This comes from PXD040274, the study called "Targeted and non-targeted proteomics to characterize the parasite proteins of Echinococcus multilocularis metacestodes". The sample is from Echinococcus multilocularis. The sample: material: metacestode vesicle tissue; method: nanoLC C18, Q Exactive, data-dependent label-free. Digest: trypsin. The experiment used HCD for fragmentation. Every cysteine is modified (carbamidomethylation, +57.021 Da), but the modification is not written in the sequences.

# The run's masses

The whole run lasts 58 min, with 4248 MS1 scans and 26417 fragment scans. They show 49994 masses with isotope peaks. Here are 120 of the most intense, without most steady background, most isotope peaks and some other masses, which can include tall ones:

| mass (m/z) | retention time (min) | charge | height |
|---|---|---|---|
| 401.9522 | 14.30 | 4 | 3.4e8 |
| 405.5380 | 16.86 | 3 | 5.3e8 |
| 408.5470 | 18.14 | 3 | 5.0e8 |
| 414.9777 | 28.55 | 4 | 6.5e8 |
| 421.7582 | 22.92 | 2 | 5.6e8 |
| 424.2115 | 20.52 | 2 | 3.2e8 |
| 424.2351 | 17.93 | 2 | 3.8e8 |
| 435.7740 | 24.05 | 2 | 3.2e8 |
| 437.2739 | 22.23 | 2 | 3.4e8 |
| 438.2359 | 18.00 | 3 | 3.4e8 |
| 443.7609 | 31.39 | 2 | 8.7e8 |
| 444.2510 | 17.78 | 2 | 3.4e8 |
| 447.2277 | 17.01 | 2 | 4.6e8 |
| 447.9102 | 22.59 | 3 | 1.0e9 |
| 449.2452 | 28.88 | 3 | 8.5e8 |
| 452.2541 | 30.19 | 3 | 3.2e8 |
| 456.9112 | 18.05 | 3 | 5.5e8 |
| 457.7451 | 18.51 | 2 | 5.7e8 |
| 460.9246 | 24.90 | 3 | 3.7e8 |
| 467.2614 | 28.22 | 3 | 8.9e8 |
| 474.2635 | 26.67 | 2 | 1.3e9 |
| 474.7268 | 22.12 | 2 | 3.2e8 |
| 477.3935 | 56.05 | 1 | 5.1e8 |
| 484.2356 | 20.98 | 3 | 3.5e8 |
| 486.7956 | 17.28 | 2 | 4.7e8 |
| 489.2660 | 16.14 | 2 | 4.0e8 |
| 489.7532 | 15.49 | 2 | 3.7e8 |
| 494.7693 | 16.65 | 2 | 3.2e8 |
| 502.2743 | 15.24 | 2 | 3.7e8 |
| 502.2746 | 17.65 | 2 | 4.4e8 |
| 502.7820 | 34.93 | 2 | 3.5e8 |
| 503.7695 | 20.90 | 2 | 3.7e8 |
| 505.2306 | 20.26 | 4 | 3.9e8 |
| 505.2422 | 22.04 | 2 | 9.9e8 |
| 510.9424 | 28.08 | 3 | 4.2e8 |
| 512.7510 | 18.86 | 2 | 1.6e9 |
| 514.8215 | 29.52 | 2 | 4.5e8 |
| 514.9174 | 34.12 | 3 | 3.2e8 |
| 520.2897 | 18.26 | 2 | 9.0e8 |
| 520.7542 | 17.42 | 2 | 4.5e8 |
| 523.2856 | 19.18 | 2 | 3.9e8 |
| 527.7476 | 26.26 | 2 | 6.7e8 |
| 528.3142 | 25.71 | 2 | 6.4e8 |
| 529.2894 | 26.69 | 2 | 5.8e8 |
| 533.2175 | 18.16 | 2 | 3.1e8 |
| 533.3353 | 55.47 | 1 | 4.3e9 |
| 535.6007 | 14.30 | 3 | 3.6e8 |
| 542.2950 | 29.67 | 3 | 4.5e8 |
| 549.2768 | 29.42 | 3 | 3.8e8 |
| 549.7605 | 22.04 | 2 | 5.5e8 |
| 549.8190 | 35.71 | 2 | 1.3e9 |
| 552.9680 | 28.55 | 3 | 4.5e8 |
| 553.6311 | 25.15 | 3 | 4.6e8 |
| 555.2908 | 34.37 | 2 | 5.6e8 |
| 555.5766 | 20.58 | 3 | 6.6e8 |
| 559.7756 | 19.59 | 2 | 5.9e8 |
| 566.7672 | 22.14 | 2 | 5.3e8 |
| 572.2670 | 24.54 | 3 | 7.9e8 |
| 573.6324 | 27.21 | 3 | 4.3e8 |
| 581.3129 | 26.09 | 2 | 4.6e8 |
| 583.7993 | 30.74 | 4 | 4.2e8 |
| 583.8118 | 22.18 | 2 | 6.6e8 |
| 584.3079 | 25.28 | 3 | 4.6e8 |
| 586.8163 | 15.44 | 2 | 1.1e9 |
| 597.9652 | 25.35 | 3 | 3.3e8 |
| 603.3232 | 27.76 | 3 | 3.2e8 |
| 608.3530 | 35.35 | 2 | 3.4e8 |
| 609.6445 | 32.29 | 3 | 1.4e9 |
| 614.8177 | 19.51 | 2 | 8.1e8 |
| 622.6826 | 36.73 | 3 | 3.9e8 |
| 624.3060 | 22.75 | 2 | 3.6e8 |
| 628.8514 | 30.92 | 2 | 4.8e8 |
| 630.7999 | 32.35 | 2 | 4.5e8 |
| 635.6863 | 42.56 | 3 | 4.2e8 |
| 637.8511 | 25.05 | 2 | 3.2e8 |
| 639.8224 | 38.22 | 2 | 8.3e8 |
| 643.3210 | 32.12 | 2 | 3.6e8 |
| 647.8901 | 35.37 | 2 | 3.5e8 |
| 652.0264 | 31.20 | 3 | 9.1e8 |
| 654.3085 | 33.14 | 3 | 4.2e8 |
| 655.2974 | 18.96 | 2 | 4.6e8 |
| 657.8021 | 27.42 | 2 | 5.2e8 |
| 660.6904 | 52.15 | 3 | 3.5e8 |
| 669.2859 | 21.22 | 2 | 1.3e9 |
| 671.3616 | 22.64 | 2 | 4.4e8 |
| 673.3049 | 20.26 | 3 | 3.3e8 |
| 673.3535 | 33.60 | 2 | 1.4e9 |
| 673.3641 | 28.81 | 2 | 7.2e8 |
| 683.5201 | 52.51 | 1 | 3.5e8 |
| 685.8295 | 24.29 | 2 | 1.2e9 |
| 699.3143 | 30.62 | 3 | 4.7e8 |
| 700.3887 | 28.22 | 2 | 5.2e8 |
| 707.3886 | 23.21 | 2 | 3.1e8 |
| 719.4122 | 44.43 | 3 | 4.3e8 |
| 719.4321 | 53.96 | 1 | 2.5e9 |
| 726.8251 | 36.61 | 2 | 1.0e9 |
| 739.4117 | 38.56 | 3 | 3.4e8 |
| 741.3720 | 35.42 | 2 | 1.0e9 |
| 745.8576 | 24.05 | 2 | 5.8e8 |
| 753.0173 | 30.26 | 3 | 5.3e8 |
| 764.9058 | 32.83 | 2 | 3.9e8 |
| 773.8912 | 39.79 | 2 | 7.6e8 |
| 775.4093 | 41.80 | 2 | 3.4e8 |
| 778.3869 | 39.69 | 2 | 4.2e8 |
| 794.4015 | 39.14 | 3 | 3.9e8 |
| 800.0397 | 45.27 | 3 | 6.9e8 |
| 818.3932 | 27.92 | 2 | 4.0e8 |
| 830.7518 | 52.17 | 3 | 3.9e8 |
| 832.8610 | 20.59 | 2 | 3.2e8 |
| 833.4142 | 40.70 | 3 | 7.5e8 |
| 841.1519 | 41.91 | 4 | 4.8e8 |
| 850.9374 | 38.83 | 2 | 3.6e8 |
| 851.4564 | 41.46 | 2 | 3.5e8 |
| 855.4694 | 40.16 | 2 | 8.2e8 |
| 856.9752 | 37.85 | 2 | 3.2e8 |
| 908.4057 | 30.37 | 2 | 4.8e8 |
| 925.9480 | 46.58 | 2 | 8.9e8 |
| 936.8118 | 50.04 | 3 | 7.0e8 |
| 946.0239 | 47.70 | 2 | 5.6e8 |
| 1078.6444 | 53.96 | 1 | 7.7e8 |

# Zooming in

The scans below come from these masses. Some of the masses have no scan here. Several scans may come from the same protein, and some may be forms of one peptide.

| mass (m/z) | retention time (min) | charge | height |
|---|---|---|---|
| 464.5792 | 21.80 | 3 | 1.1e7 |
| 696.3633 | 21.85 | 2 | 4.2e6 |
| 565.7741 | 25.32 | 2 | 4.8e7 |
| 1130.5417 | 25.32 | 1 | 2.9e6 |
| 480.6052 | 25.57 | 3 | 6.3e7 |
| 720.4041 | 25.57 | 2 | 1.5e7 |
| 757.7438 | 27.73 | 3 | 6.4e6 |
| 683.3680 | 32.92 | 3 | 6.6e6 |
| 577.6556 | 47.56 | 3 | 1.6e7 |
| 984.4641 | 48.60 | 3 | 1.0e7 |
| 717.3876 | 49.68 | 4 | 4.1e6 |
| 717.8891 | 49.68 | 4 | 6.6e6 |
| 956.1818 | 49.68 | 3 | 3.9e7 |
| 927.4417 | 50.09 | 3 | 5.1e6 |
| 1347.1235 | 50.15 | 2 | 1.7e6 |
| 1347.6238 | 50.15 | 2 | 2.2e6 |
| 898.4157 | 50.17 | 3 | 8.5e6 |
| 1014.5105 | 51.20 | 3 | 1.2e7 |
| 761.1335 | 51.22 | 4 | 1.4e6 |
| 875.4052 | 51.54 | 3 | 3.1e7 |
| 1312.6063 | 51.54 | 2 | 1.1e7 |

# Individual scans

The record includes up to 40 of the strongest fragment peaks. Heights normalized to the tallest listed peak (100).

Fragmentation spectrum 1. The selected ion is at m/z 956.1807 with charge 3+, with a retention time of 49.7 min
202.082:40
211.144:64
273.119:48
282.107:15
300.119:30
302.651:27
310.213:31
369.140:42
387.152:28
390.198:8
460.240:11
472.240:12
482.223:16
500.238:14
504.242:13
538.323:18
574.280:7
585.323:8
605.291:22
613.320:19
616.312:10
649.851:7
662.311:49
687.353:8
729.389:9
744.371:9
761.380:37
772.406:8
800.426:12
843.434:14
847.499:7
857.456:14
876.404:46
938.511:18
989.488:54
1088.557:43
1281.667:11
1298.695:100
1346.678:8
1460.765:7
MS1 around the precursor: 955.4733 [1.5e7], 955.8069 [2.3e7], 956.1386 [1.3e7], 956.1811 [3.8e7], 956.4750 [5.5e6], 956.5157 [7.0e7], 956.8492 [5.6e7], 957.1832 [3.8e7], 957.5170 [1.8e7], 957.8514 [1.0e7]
What each peak is:
- 390.198: y3 +NEK
- 504.242: y4 +N
- 605.291: y5 +T
- 662.311: y6 +G
- 761.380: y7 +V
- 876.404: y8 +D
- 989.488: y9 +I
- 1088.557: y10 +V
- 1298.695: y12 +PI
- 649.851: y12++
- 616.312: b6
- 800.426: b8 +LA
- 857.456: b9 +G
- 1281.667: y12-NH3
- 938.511: b10-H2O
- 211.144: internal LP
- 282.107: internal PSD-H2O
- 300.119: internal PSD
- 310.213: internal PIV
- 387.152: internal PSDS
- 500.238: internal PSDSL
- 538.323: internal PIVID
- 613.320: internal PSDSLL
Best hit: LALCTGLAGVPSDSLLPIVIDVGTNNEK - 90%
Looks chimeric with: SNAITAATEAACMILSVDETIKNPESK, charge 3, m/z 955.47; its peaks: b2 202.082, b3 273.119, y4 460.240, y5 574.280, y12 1346.678

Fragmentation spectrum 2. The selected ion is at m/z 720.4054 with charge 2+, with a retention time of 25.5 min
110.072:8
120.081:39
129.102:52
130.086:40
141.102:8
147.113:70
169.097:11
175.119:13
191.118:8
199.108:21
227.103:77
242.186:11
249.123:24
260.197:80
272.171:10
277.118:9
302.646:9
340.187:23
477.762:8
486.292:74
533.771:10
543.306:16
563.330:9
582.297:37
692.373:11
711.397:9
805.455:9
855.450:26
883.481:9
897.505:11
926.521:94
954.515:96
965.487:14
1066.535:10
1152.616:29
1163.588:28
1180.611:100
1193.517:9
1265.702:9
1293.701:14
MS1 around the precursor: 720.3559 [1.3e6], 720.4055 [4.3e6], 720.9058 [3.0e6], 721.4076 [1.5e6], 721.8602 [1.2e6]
What each peak is:
- 147.113: y1 +K
- 260.197: y2 +I
- 486.292: y4 +PE
- 897.505: y9
- 169.097: b2 +AP
- 543.306: b5 +FAR
- 711.397: b7 +PA
- 855.450: b9 +GS
- 954.515: b10 +V
- 477.762: b10++
- 1180.611: b12 +PE
- 1293.701: b13 +I
- 129.102: y1-H2O
- 130.086: y1-NH3
- 242.186: y2-H2O
- 1163.588: b12-NH3
- 582.297: b12-NH3++
- 141.102: a2
- 926.521: a10
- 1152.616: a12
- 1265.702: a13
- 199.108: internal PE-CO
- 227.103: internal PE
- 340.187: internal PEI
- 120.081: F immonium
Best hit: APFARPAGSVPEIK - 99%

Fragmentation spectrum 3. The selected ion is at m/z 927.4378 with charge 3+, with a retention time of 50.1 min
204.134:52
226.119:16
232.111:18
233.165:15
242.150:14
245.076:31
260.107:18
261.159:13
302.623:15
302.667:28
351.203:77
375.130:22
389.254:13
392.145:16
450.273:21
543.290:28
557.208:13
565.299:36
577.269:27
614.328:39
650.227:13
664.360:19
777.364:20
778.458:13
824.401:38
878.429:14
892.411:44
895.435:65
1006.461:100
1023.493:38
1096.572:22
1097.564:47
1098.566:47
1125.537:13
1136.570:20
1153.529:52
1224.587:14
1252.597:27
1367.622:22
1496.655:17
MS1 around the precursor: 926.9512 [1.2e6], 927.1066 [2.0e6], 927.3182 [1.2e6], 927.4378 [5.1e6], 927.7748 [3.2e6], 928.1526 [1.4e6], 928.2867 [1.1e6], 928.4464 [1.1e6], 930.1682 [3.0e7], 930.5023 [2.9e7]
What each peak is:
- 204.134: y2 +GK
- 351.203: y3 +F
- 450.273: y4 +V
- 565.299: y5 +D
- 664.360: y6 +V
- 824.401: y7 +C
- 895.435: y8 +A
- 1023.493: y9 +Q
- 1136.570: y10 +L
- 543.290: b5
- 614.328: b6 +A
- 892.411: b8 +YD
- 1006.461: b9 +N
- 1153.529: b10 +F
- 577.269: b10++
- 1252.597: b11 +V
- 1367.622: b12 +D
- 1496.655: b13 +E
- 878.429: y15-H2O++
- 1125.537: a10
- 232.111: internal CV-CO
- 233.165: internal FL-CO
- 242.150: internal LQ
- 245.076: internal DE
- 260.107: internal CV
- 261.159: internal FL
- 392.145: internal DEF
Best hit: RVTGEAYDNFVDEFLQACVDVFGK with an M+1 precursor - 99%

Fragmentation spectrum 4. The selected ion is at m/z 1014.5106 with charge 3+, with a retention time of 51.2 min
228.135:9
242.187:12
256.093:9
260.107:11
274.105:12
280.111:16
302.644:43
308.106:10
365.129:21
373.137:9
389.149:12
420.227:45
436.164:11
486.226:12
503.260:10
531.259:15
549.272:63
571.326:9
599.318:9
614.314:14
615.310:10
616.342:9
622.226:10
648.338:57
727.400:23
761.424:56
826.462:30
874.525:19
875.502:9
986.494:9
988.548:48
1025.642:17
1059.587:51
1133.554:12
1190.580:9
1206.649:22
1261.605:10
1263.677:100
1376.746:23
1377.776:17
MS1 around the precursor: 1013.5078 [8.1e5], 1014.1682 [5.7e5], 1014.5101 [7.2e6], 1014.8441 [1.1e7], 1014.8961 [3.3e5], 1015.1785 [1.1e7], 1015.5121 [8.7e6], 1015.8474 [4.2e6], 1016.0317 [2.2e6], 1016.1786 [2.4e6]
What each peak is:
- 420.227: y3 +CLK
- 549.272: y4 +E
- 648.338: y5 +V
- 761.424: y6 +L
- 988.548: y8 +NL
- 1059.587: y9 +A
- 1206.649: y10 +F
- 1263.677: y11 +G
- 1376.746: y12 +I
- 242.187: b2 +LK
- 614.314: b5 +EEN
- 727.400: b6 +I
- 826.462: b7 +V
- 986.494: b8 +C
- 1133.554: b9 +F
- 1190.580: b10 +G
- 1261.605: b11 +A
- 531.259: y4-H2O
- 228.135: internal NI
- 256.093: internal GES-H2O
- 260.107: internal VC
- 274.105: internal GES
- 280.111: internal CF-CO
- 308.106: internal CF
- 365.129: internal CFG
- 373.137: internal EEN
- 389.149: internal VEC
- 436.164: internal CFGA
Best hit: LKEENIVCFGAGESMIGFANLLVECLK - 99%

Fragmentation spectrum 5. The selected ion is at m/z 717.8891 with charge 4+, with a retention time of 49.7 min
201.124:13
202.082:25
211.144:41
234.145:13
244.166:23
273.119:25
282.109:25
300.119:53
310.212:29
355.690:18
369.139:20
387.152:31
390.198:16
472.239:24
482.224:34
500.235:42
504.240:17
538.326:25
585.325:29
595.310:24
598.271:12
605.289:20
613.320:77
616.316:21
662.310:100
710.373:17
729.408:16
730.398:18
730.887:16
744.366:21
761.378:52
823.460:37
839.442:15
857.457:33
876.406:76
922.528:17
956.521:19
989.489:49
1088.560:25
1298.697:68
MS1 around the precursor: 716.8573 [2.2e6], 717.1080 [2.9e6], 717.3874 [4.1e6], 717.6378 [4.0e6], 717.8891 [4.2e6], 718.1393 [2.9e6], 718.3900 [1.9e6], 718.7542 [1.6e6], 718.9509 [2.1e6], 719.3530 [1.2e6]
What each peak is:
- 390.198: y3 +NEK
- 504.240: y4 +N
- 605.289: y5 +T
- 662.310: y6 +G
- 761.378: y7 +V
- 876.406: y8 +D
- 989.489: y9 +I
- 1088.560: y10 +V
- 1298.697: y12 +PI
- 616.316: b6
- 857.457: b9 +LAG
- 956.521: b10 +V
- 839.442: b9-H2O
- 201.124: internal SL
- 211.144: internal LP
- 273.119: internal GTN
- 282.109: internal PSD-H2O
- 300.119: internal PSD
- 310.212: internal PIV
- 387.152: internal PSDS
- 500.235: internal PSDSL
- 538.326: internal PIVID
- 613.320: internal PSDSLL
Best hit: LALCTGLAGVPSDSLLPIVIDVGTNNEK with an M+2 precursor - 90%

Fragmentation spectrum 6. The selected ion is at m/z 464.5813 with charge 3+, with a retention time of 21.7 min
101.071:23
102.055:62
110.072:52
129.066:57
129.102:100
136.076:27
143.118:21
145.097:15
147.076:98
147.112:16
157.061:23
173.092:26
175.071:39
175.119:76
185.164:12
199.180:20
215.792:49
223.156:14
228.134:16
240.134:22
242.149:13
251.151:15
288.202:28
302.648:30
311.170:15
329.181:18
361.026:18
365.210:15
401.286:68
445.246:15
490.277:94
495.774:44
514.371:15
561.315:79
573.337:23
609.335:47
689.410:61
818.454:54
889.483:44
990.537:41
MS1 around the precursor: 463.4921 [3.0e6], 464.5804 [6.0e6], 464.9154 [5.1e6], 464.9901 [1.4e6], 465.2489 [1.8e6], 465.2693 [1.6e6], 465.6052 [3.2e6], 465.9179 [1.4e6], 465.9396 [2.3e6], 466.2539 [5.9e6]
What each peak is:
- 175.119: y1 +R
- 490.277: y4 +PFA
- 561.315: y5 +A
- 689.410: y6 +K
- 818.454: y7 +E
- 889.483: y8 +A
- 445.246: y8++
- 990.537: y9 +T
- 495.774: y9++
- 609.335: y12++ +GGI
- 175.071: b2 +SS
- 157.061: b2-H2O
- 147.076: a2
- 145.097: internal TA-CO
- 173.092: internal TA
- 228.134: internal GGI
- 311.170: internal AEK-H2O
- 329.181: internal AEK
- 102.055: E immonium
Best hit: SSGGITAEKAPFAR - 99%

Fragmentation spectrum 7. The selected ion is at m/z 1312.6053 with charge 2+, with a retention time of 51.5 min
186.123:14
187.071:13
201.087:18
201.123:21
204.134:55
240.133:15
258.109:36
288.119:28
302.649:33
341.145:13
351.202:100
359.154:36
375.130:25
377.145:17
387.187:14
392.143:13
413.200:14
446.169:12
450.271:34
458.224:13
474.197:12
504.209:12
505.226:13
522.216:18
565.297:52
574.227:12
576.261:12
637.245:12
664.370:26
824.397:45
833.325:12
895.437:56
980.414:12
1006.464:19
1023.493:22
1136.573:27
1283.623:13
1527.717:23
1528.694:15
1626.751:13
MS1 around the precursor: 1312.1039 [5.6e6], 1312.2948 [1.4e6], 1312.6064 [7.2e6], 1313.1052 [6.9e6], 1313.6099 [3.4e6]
What each peak is:
- 204.134: y2 +GK
- 351.202: y3 +F
- 450.271: y4 +V
- 565.297: y5 +D
- 664.370: y6 +V
- 824.397: y7 +C
- 895.437: y8 +A
- 1023.493: y9 +Q
- 1136.573: y10 +L
- 1527.717: y13 +DEF
- 201.123: b2 +VT
- 387.187: b4 +GE
- 458.224: b5 +A
- 186.123: y2-H2O
- 1006.464: y9-NH3
- 240.133: b3-H2O
- 833.325: b8-NH3
- 187.071: internal GE
- 201.087: internal EA
- 258.109: internal GEA
- 288.119: internal TGE
- 359.154: internal TGEA
- 375.130: internal CVD
- 377.145: internal DNF
- 392.143: internal DEF
- 446.169: internal ACVD
- 505.226: internal DEFL
Best hit: VTGEAYDNFVDEFLQACVDVFGK with an M+1 precursor - 95%

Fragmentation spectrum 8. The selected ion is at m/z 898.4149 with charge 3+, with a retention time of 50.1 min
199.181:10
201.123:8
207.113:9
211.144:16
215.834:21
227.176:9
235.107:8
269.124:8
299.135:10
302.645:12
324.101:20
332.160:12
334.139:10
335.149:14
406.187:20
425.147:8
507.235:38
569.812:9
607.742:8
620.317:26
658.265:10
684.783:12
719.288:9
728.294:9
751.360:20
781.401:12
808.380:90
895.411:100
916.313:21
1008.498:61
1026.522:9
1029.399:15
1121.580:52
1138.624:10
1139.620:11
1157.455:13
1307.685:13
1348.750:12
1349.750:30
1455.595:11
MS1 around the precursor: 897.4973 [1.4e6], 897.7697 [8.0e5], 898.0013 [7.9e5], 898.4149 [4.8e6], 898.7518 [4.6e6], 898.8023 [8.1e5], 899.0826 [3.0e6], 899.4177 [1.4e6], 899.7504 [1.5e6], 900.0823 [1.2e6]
What each peak is:
- 335.149: y2 +CR
- 406.187: y3 +A
- 507.235: y4 +T
- 620.317: y5 +L
- 751.360: y6 +M
- 808.380: y7 +G
- 895.411: y8 +S
- 1008.498: y9 +L
- 1121.580: y10 +I
- 1307.685: y12 +SV
- 324.101: b2 +YC
- 425.147: b3 +T
- 916.313: b7
- 1029.399: b8 +I
- 1157.455: b9 +Q
- 1455.595: b13-H2O
- 199.181: internal IL-CO
- 201.123: internal LS
- 227.176: internal IL
Best hit: YCTFNDDIQGTASVILSGMLTACR - 99%

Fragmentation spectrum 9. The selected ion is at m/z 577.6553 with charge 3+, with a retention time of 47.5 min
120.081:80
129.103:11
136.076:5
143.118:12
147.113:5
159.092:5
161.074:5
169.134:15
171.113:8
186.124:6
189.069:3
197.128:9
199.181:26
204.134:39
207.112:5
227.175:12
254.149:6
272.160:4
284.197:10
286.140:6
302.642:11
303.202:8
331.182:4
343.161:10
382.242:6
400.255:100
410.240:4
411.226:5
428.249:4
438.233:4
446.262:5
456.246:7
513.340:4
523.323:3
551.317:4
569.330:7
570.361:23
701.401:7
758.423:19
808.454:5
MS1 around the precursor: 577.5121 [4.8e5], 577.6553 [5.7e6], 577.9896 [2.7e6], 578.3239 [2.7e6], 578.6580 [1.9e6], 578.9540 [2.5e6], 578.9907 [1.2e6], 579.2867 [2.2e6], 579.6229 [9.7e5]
What each peak is:
- 147.113: y1 +K
- 204.134: y2 +G
- 303.202: y3 +V
- 400.255: y4 +P
- 513.340: y5 +I
- 570.361: y6 +G
- 701.401: y7 +M
- 758.423: y8 +G
- 227.175: b2 +IL
- 284.197: b3 +G
- 569.330: b6 +LGD
- 129.103: y1-H2O
- 186.124: y2-H2O
- 382.242: y4-H2O
- 551.317: b6-H2O
- 808.454: b9-H2O
- 199.181: a2
- 143.118: internal LG-CO
- 161.074: internal GM-CO
- 169.134: internal PV-CO
- 171.113: internal LG
- 189.069: internal GM
- 197.128: internal PV
- 254.149: internal PVG
- 286.140: internal LGD
- 343.161: internal GLGD
- 120.081: F immonium
Best hit: ILGLGDLGSFGMGIPVGK - 80%

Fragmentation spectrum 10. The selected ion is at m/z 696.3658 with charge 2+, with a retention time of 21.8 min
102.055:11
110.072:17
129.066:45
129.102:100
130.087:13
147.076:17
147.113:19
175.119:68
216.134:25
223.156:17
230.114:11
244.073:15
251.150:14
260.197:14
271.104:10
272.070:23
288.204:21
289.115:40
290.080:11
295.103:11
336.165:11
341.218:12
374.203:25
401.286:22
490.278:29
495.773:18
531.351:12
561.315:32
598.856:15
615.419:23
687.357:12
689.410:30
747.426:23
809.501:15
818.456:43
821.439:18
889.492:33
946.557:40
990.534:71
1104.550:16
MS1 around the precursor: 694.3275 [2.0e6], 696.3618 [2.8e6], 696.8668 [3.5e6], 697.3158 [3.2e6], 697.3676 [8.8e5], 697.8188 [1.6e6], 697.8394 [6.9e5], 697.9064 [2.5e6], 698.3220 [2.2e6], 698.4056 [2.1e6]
The same neutral mass as scan 6, in a different charge state and at about the same time. Shared peaks include scan 6's y1, y4, y5, y6, y7, y8, y9 and y9++.
What each peak is:
- 175.119: y1 +R
- 490.278: y4 +PFA
- 561.315: y5 +A
- 689.410: y6 +K
- 818.456: y7 +E
- 889.492: y8 +A
- 990.534: y9 +T
- 495.773: y9++
- 289.115: b4
- 271.104: b4-H2O
- 147.076: a2
- 687.357: prec-H2O++
- 102.055: E immonium
Best hit: SSGGITAEKAPFAR - 99%

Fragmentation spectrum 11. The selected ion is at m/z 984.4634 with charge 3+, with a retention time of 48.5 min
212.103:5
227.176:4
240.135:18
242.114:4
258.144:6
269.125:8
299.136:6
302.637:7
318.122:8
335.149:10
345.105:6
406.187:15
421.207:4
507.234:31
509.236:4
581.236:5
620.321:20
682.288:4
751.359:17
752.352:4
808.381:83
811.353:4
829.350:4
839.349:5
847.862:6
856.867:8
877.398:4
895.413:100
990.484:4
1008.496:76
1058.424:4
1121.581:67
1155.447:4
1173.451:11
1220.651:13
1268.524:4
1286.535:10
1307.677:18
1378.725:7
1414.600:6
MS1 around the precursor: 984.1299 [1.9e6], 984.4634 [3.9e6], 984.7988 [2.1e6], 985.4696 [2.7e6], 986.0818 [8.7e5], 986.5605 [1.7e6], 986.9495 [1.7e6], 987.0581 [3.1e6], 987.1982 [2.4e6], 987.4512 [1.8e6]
What each peak is:
- 335.149: y2 +CR
- 406.187: y3 +A
- 507.234: y4 +T
- 620.321: y5 +L
- 751.359: y6 +M
- 808.381: y7 +G
- 895.413: y8 +S
- 1008.496: y9 +L
- 1121.581: y10 +I
- 1220.651: y11 +V
- 1307.677: y12 +S
- 1378.725: y13 +A
- 258.144: b2 +EK
- 421.207: b3 +Y
- 581.236: b4 +C
- 682.288: b5 +T
- 829.350: b6 +F
- 1058.424: b8 +ND
- 1173.451: b9 +D
- 1286.535: b10 +I
- 1414.600: b11 +Q
- 318.122: y2-NH3
- 877.398: y8-H2O
- 990.484: y9-H2O
- 240.135: b2-H2O
- 811.353: b6-H2O
- 1155.447: b9-H2O
- 1268.524: b10-H2O
- 856.867: b15-H2O++
- 227.176: internal IL
- 345.105: internal NDD
Best hit: EKYCTFNDDIQGTASVILSGMLTACR with an M+1 precursor - 99%

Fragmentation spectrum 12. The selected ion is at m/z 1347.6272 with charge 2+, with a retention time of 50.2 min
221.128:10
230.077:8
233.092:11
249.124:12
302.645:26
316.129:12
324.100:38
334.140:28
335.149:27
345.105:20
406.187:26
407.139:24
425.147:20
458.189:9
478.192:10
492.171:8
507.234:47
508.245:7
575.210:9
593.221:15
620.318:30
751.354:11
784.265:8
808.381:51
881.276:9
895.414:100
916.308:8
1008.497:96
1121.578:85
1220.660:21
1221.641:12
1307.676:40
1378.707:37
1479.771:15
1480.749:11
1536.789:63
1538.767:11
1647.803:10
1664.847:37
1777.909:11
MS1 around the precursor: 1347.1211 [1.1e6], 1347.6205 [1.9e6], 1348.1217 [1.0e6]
What each peak is:
- 335.149: y2 +CR
- 406.187: y3 +A
- 507.234: y4 +T
- 620.318: y5 +L
- 751.354: y6 +M
- 808.381: y7 +G
- 895.414: y8 +S
- 1008.497: y9 +L
- 1121.578: y10 +I
- 1220.660: y11 +V
- 1307.676: y12 +S
- 1378.707: y13 +A
- 1479.771: y14 +T
- 1536.789: y15 +G
- 1664.847: y16 +Q
- 1777.909: y17 +I
- 324.100: b2 +YC
- 425.147: b3 +T
- 916.308: b7
- 1647.803: y16-NH3
- 407.139: b3-H2O
- 784.265: b6-NH3
- 221.128: internal TF-CO
- 230.077: internal ND
- 249.124: internal TF
- 345.105: internal NDD
- 458.189: internal NDDI
- 478.192: internal TFND
- 492.171: internal FNDD
Best hit: YCTFNDDIQGTASVILSGMLTACR with an M+1 precursor - 99%

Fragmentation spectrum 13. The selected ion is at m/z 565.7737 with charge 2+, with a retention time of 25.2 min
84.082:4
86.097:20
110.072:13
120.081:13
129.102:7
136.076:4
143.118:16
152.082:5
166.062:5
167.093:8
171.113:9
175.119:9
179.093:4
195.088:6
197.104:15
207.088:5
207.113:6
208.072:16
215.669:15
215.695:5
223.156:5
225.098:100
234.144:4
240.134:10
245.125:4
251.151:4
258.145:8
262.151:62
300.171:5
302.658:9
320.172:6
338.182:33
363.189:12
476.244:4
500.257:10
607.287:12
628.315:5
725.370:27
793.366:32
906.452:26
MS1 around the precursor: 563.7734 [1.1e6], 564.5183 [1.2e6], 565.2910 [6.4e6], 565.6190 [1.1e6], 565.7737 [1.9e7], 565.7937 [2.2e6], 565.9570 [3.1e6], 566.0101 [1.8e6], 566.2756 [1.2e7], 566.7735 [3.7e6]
What each peak is:
- 175.119: y1 +R
- 262.151: y2 +S
- 476.244: y4 +VD
- 607.287: y5 +M
- 793.366: y6 +W
- 906.452: y7 +L
- 225.098: b2 +SH
- 338.182: b3 +L
- 245.125: y2-NH3
- 207.088: b2-H2O
- 320.172: b3-H2O
- 197.104: a2
- 223.156: internal HL-CO
- 251.151: internal HL
- 300.171: internal LW
- 86.097: L/I immonium
- 110.072: H immonium
Best hit: SHLWMVDSR - 99%

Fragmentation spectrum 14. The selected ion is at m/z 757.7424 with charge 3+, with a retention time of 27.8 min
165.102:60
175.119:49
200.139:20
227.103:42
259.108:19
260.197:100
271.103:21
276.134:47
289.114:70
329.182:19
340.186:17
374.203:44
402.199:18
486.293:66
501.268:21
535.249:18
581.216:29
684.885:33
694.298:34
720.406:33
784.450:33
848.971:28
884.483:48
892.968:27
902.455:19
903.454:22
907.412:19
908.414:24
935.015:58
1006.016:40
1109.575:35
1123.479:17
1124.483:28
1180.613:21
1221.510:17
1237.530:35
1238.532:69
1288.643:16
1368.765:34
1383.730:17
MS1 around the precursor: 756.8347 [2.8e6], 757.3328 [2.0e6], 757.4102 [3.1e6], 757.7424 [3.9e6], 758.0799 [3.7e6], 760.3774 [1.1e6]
What each peak is:
- 260.197: y2 +IK
- 486.293: y4 +PE
- 1368.765: y13
- 684.885: y13++
- 720.406: y14++ +A
- 784.450: y15++ +K
- 848.971: y16++ +E
- 884.483: y17++ +A
- 935.015: y18++ +T
- 289.114: b4
- 402.199: b5 +I
- 902.455: b10
- 892.968: b19++
- 1006.016: b21++ +PE
- 271.103: b4-H2O
- 374.203: a5
- 200.139: internal KA
- 227.103: internal PE
- 329.182: internal AEK
- 340.186: internal PEI
- 903.454: b10 M+1
Best hit: SSGGITAEKAPFARPAGSVPEIK with an M+1 precursor - 90%

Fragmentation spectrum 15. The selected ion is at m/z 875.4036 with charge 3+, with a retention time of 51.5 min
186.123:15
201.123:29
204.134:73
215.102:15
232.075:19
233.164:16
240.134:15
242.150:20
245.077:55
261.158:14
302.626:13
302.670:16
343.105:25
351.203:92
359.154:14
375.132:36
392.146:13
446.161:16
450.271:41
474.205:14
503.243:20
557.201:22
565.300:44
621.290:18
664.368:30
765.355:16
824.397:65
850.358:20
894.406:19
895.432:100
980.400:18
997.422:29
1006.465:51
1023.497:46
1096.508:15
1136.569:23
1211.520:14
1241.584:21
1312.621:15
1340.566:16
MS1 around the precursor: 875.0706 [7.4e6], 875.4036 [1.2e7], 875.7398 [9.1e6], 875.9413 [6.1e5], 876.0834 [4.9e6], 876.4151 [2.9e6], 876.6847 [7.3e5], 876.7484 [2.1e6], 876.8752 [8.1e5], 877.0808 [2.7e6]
What each peak is:
- 204.134: y2 +GK
- 351.203: y3 +F
- 450.271: y4 +V
- 565.300: y5 +D
- 664.368: y6 +V
- 824.397: y7 +C
- 895.432: y8 +A
- 1023.497: y9 +Q
- 1136.569: y10 +L
- 201.123: b2 +VT
- 621.290: b6
- 850.358: b8 +DN
- 997.422: b9 +F
- 1096.508: b10 +V
- 1211.520: b11 +D
- 1340.566: b12 +E
- 186.123: y2-H2O
- 1006.465: y9-NH3
- 503.243: y9-H2O++
- 240.134: b3-H2O
- 980.400: b9-NH3
- 215.102: internal VD
- 232.075: internal AC
- 233.164: internal FL-CO
- 242.150: internal LQ
- 245.077: internal DE
- 261.158: internal FL
- 359.154: internal TGEA
- 375.132: internal CVD
- 392.146: internal DEF
- 474.205: internal CVDV
Best hit: VTGEAYDNFVDEFLQACVDVFGK with an M+1 precursor - 99%

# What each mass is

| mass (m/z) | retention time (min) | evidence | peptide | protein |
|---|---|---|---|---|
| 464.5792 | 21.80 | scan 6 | SSGGITAEKAPFAR | Malic enzyme (A0A068YNF1) |
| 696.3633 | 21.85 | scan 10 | SSGGITAEKAPFAR | Malic enzyme (A0A068YNF1) |
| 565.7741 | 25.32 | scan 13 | SHLWMVDSR | Malic enzyme (A0A068YNF1) |
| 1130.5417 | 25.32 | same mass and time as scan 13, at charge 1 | SHLWMVDSR | Malic enzyme (A0A068YNF1) |
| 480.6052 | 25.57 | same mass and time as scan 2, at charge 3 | APFARPAGSVPEIK | Malic enzyme (A0A068YNF1) |
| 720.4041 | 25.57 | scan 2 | APFARPAGSVPEIK | Malic enzyme (A0A068YNF1) |
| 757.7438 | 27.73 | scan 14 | SSGGITAEKAPFARPAGSVPEIK with an M+1 precursor | Malic enzyme (A0A068YNF1) |
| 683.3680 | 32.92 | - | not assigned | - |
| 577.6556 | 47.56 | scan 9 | ILGLGDLGSFGMGIPVGK (uncertain) | Malic enzyme (A0A068YNF1), if the peptide is right |
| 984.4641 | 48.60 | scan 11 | EKYCTFNDDIQGTASVILSGMLTACR with an M+1 precursor | Malic enzyme (A0A068YNF1) |
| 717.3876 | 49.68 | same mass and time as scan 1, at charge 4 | LALCTGLAGVPSDSLLPIVIDVGTNNEK | Malic enzyme (A0A068YNF1) |
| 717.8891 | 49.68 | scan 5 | LALCTGLAGVPSDSLLPIVIDVGTNNEK with an M+2 precursor | Malic enzyme (A0A068YNF1) |
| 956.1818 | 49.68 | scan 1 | LALCTGLAGVPSDSLLPIVIDVGTNNEK | Malic enzyme (A0A068YNF1) |
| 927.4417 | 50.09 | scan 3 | RVTGEAYDNFVDEFLQACVDVFGK with an M+1 precursor | Malic enzyme (A0A068YNF1) |
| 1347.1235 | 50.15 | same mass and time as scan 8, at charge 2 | YCTFNDDIQGTASVILSGMLTACR | Malic enzyme (A0A068YNF1) |
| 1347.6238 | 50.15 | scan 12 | YCTFNDDIQGTASVILSGMLTACR with an M+1 precursor | Malic enzyme (A0A068YNF1) |
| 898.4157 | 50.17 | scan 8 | YCTFNDDIQGTASVILSGMLTACR | Malic enzyme (A0A068YNF1) |
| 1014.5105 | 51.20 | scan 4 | LKEENIVCFGAGESMIGFANLLVECLK | Malic enzyme (A0A068YNF1) |
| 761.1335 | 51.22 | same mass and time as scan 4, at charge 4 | LKEENIVCFGAGESMIGFANLLVECLK | Malic enzyme (A0A068YNF1) |
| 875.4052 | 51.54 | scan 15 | VTGEAYDNFVDEFLQACVDVFGK with an M+1 precursor | Malic enzyme (A0A068YNF1) |
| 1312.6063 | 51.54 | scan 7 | VTGEAYDNFVDEFLQACVDVFGK with an M+1 precursor | Malic enzyme (A0A068YNF1) |

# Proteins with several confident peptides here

- Scans 1, 2, 3, 4, 5, 6, 7, 8, 10, 11, 12, 13, 14 and 15: 10 peptides of Malic enzyme (EmuJ_001145700, A0A068YNF1). These scans cover residues 238-265, 279-302, 325-350, 356-382, 394-402 and 410-432 of its 643 residues. Scan 9 may belong here too.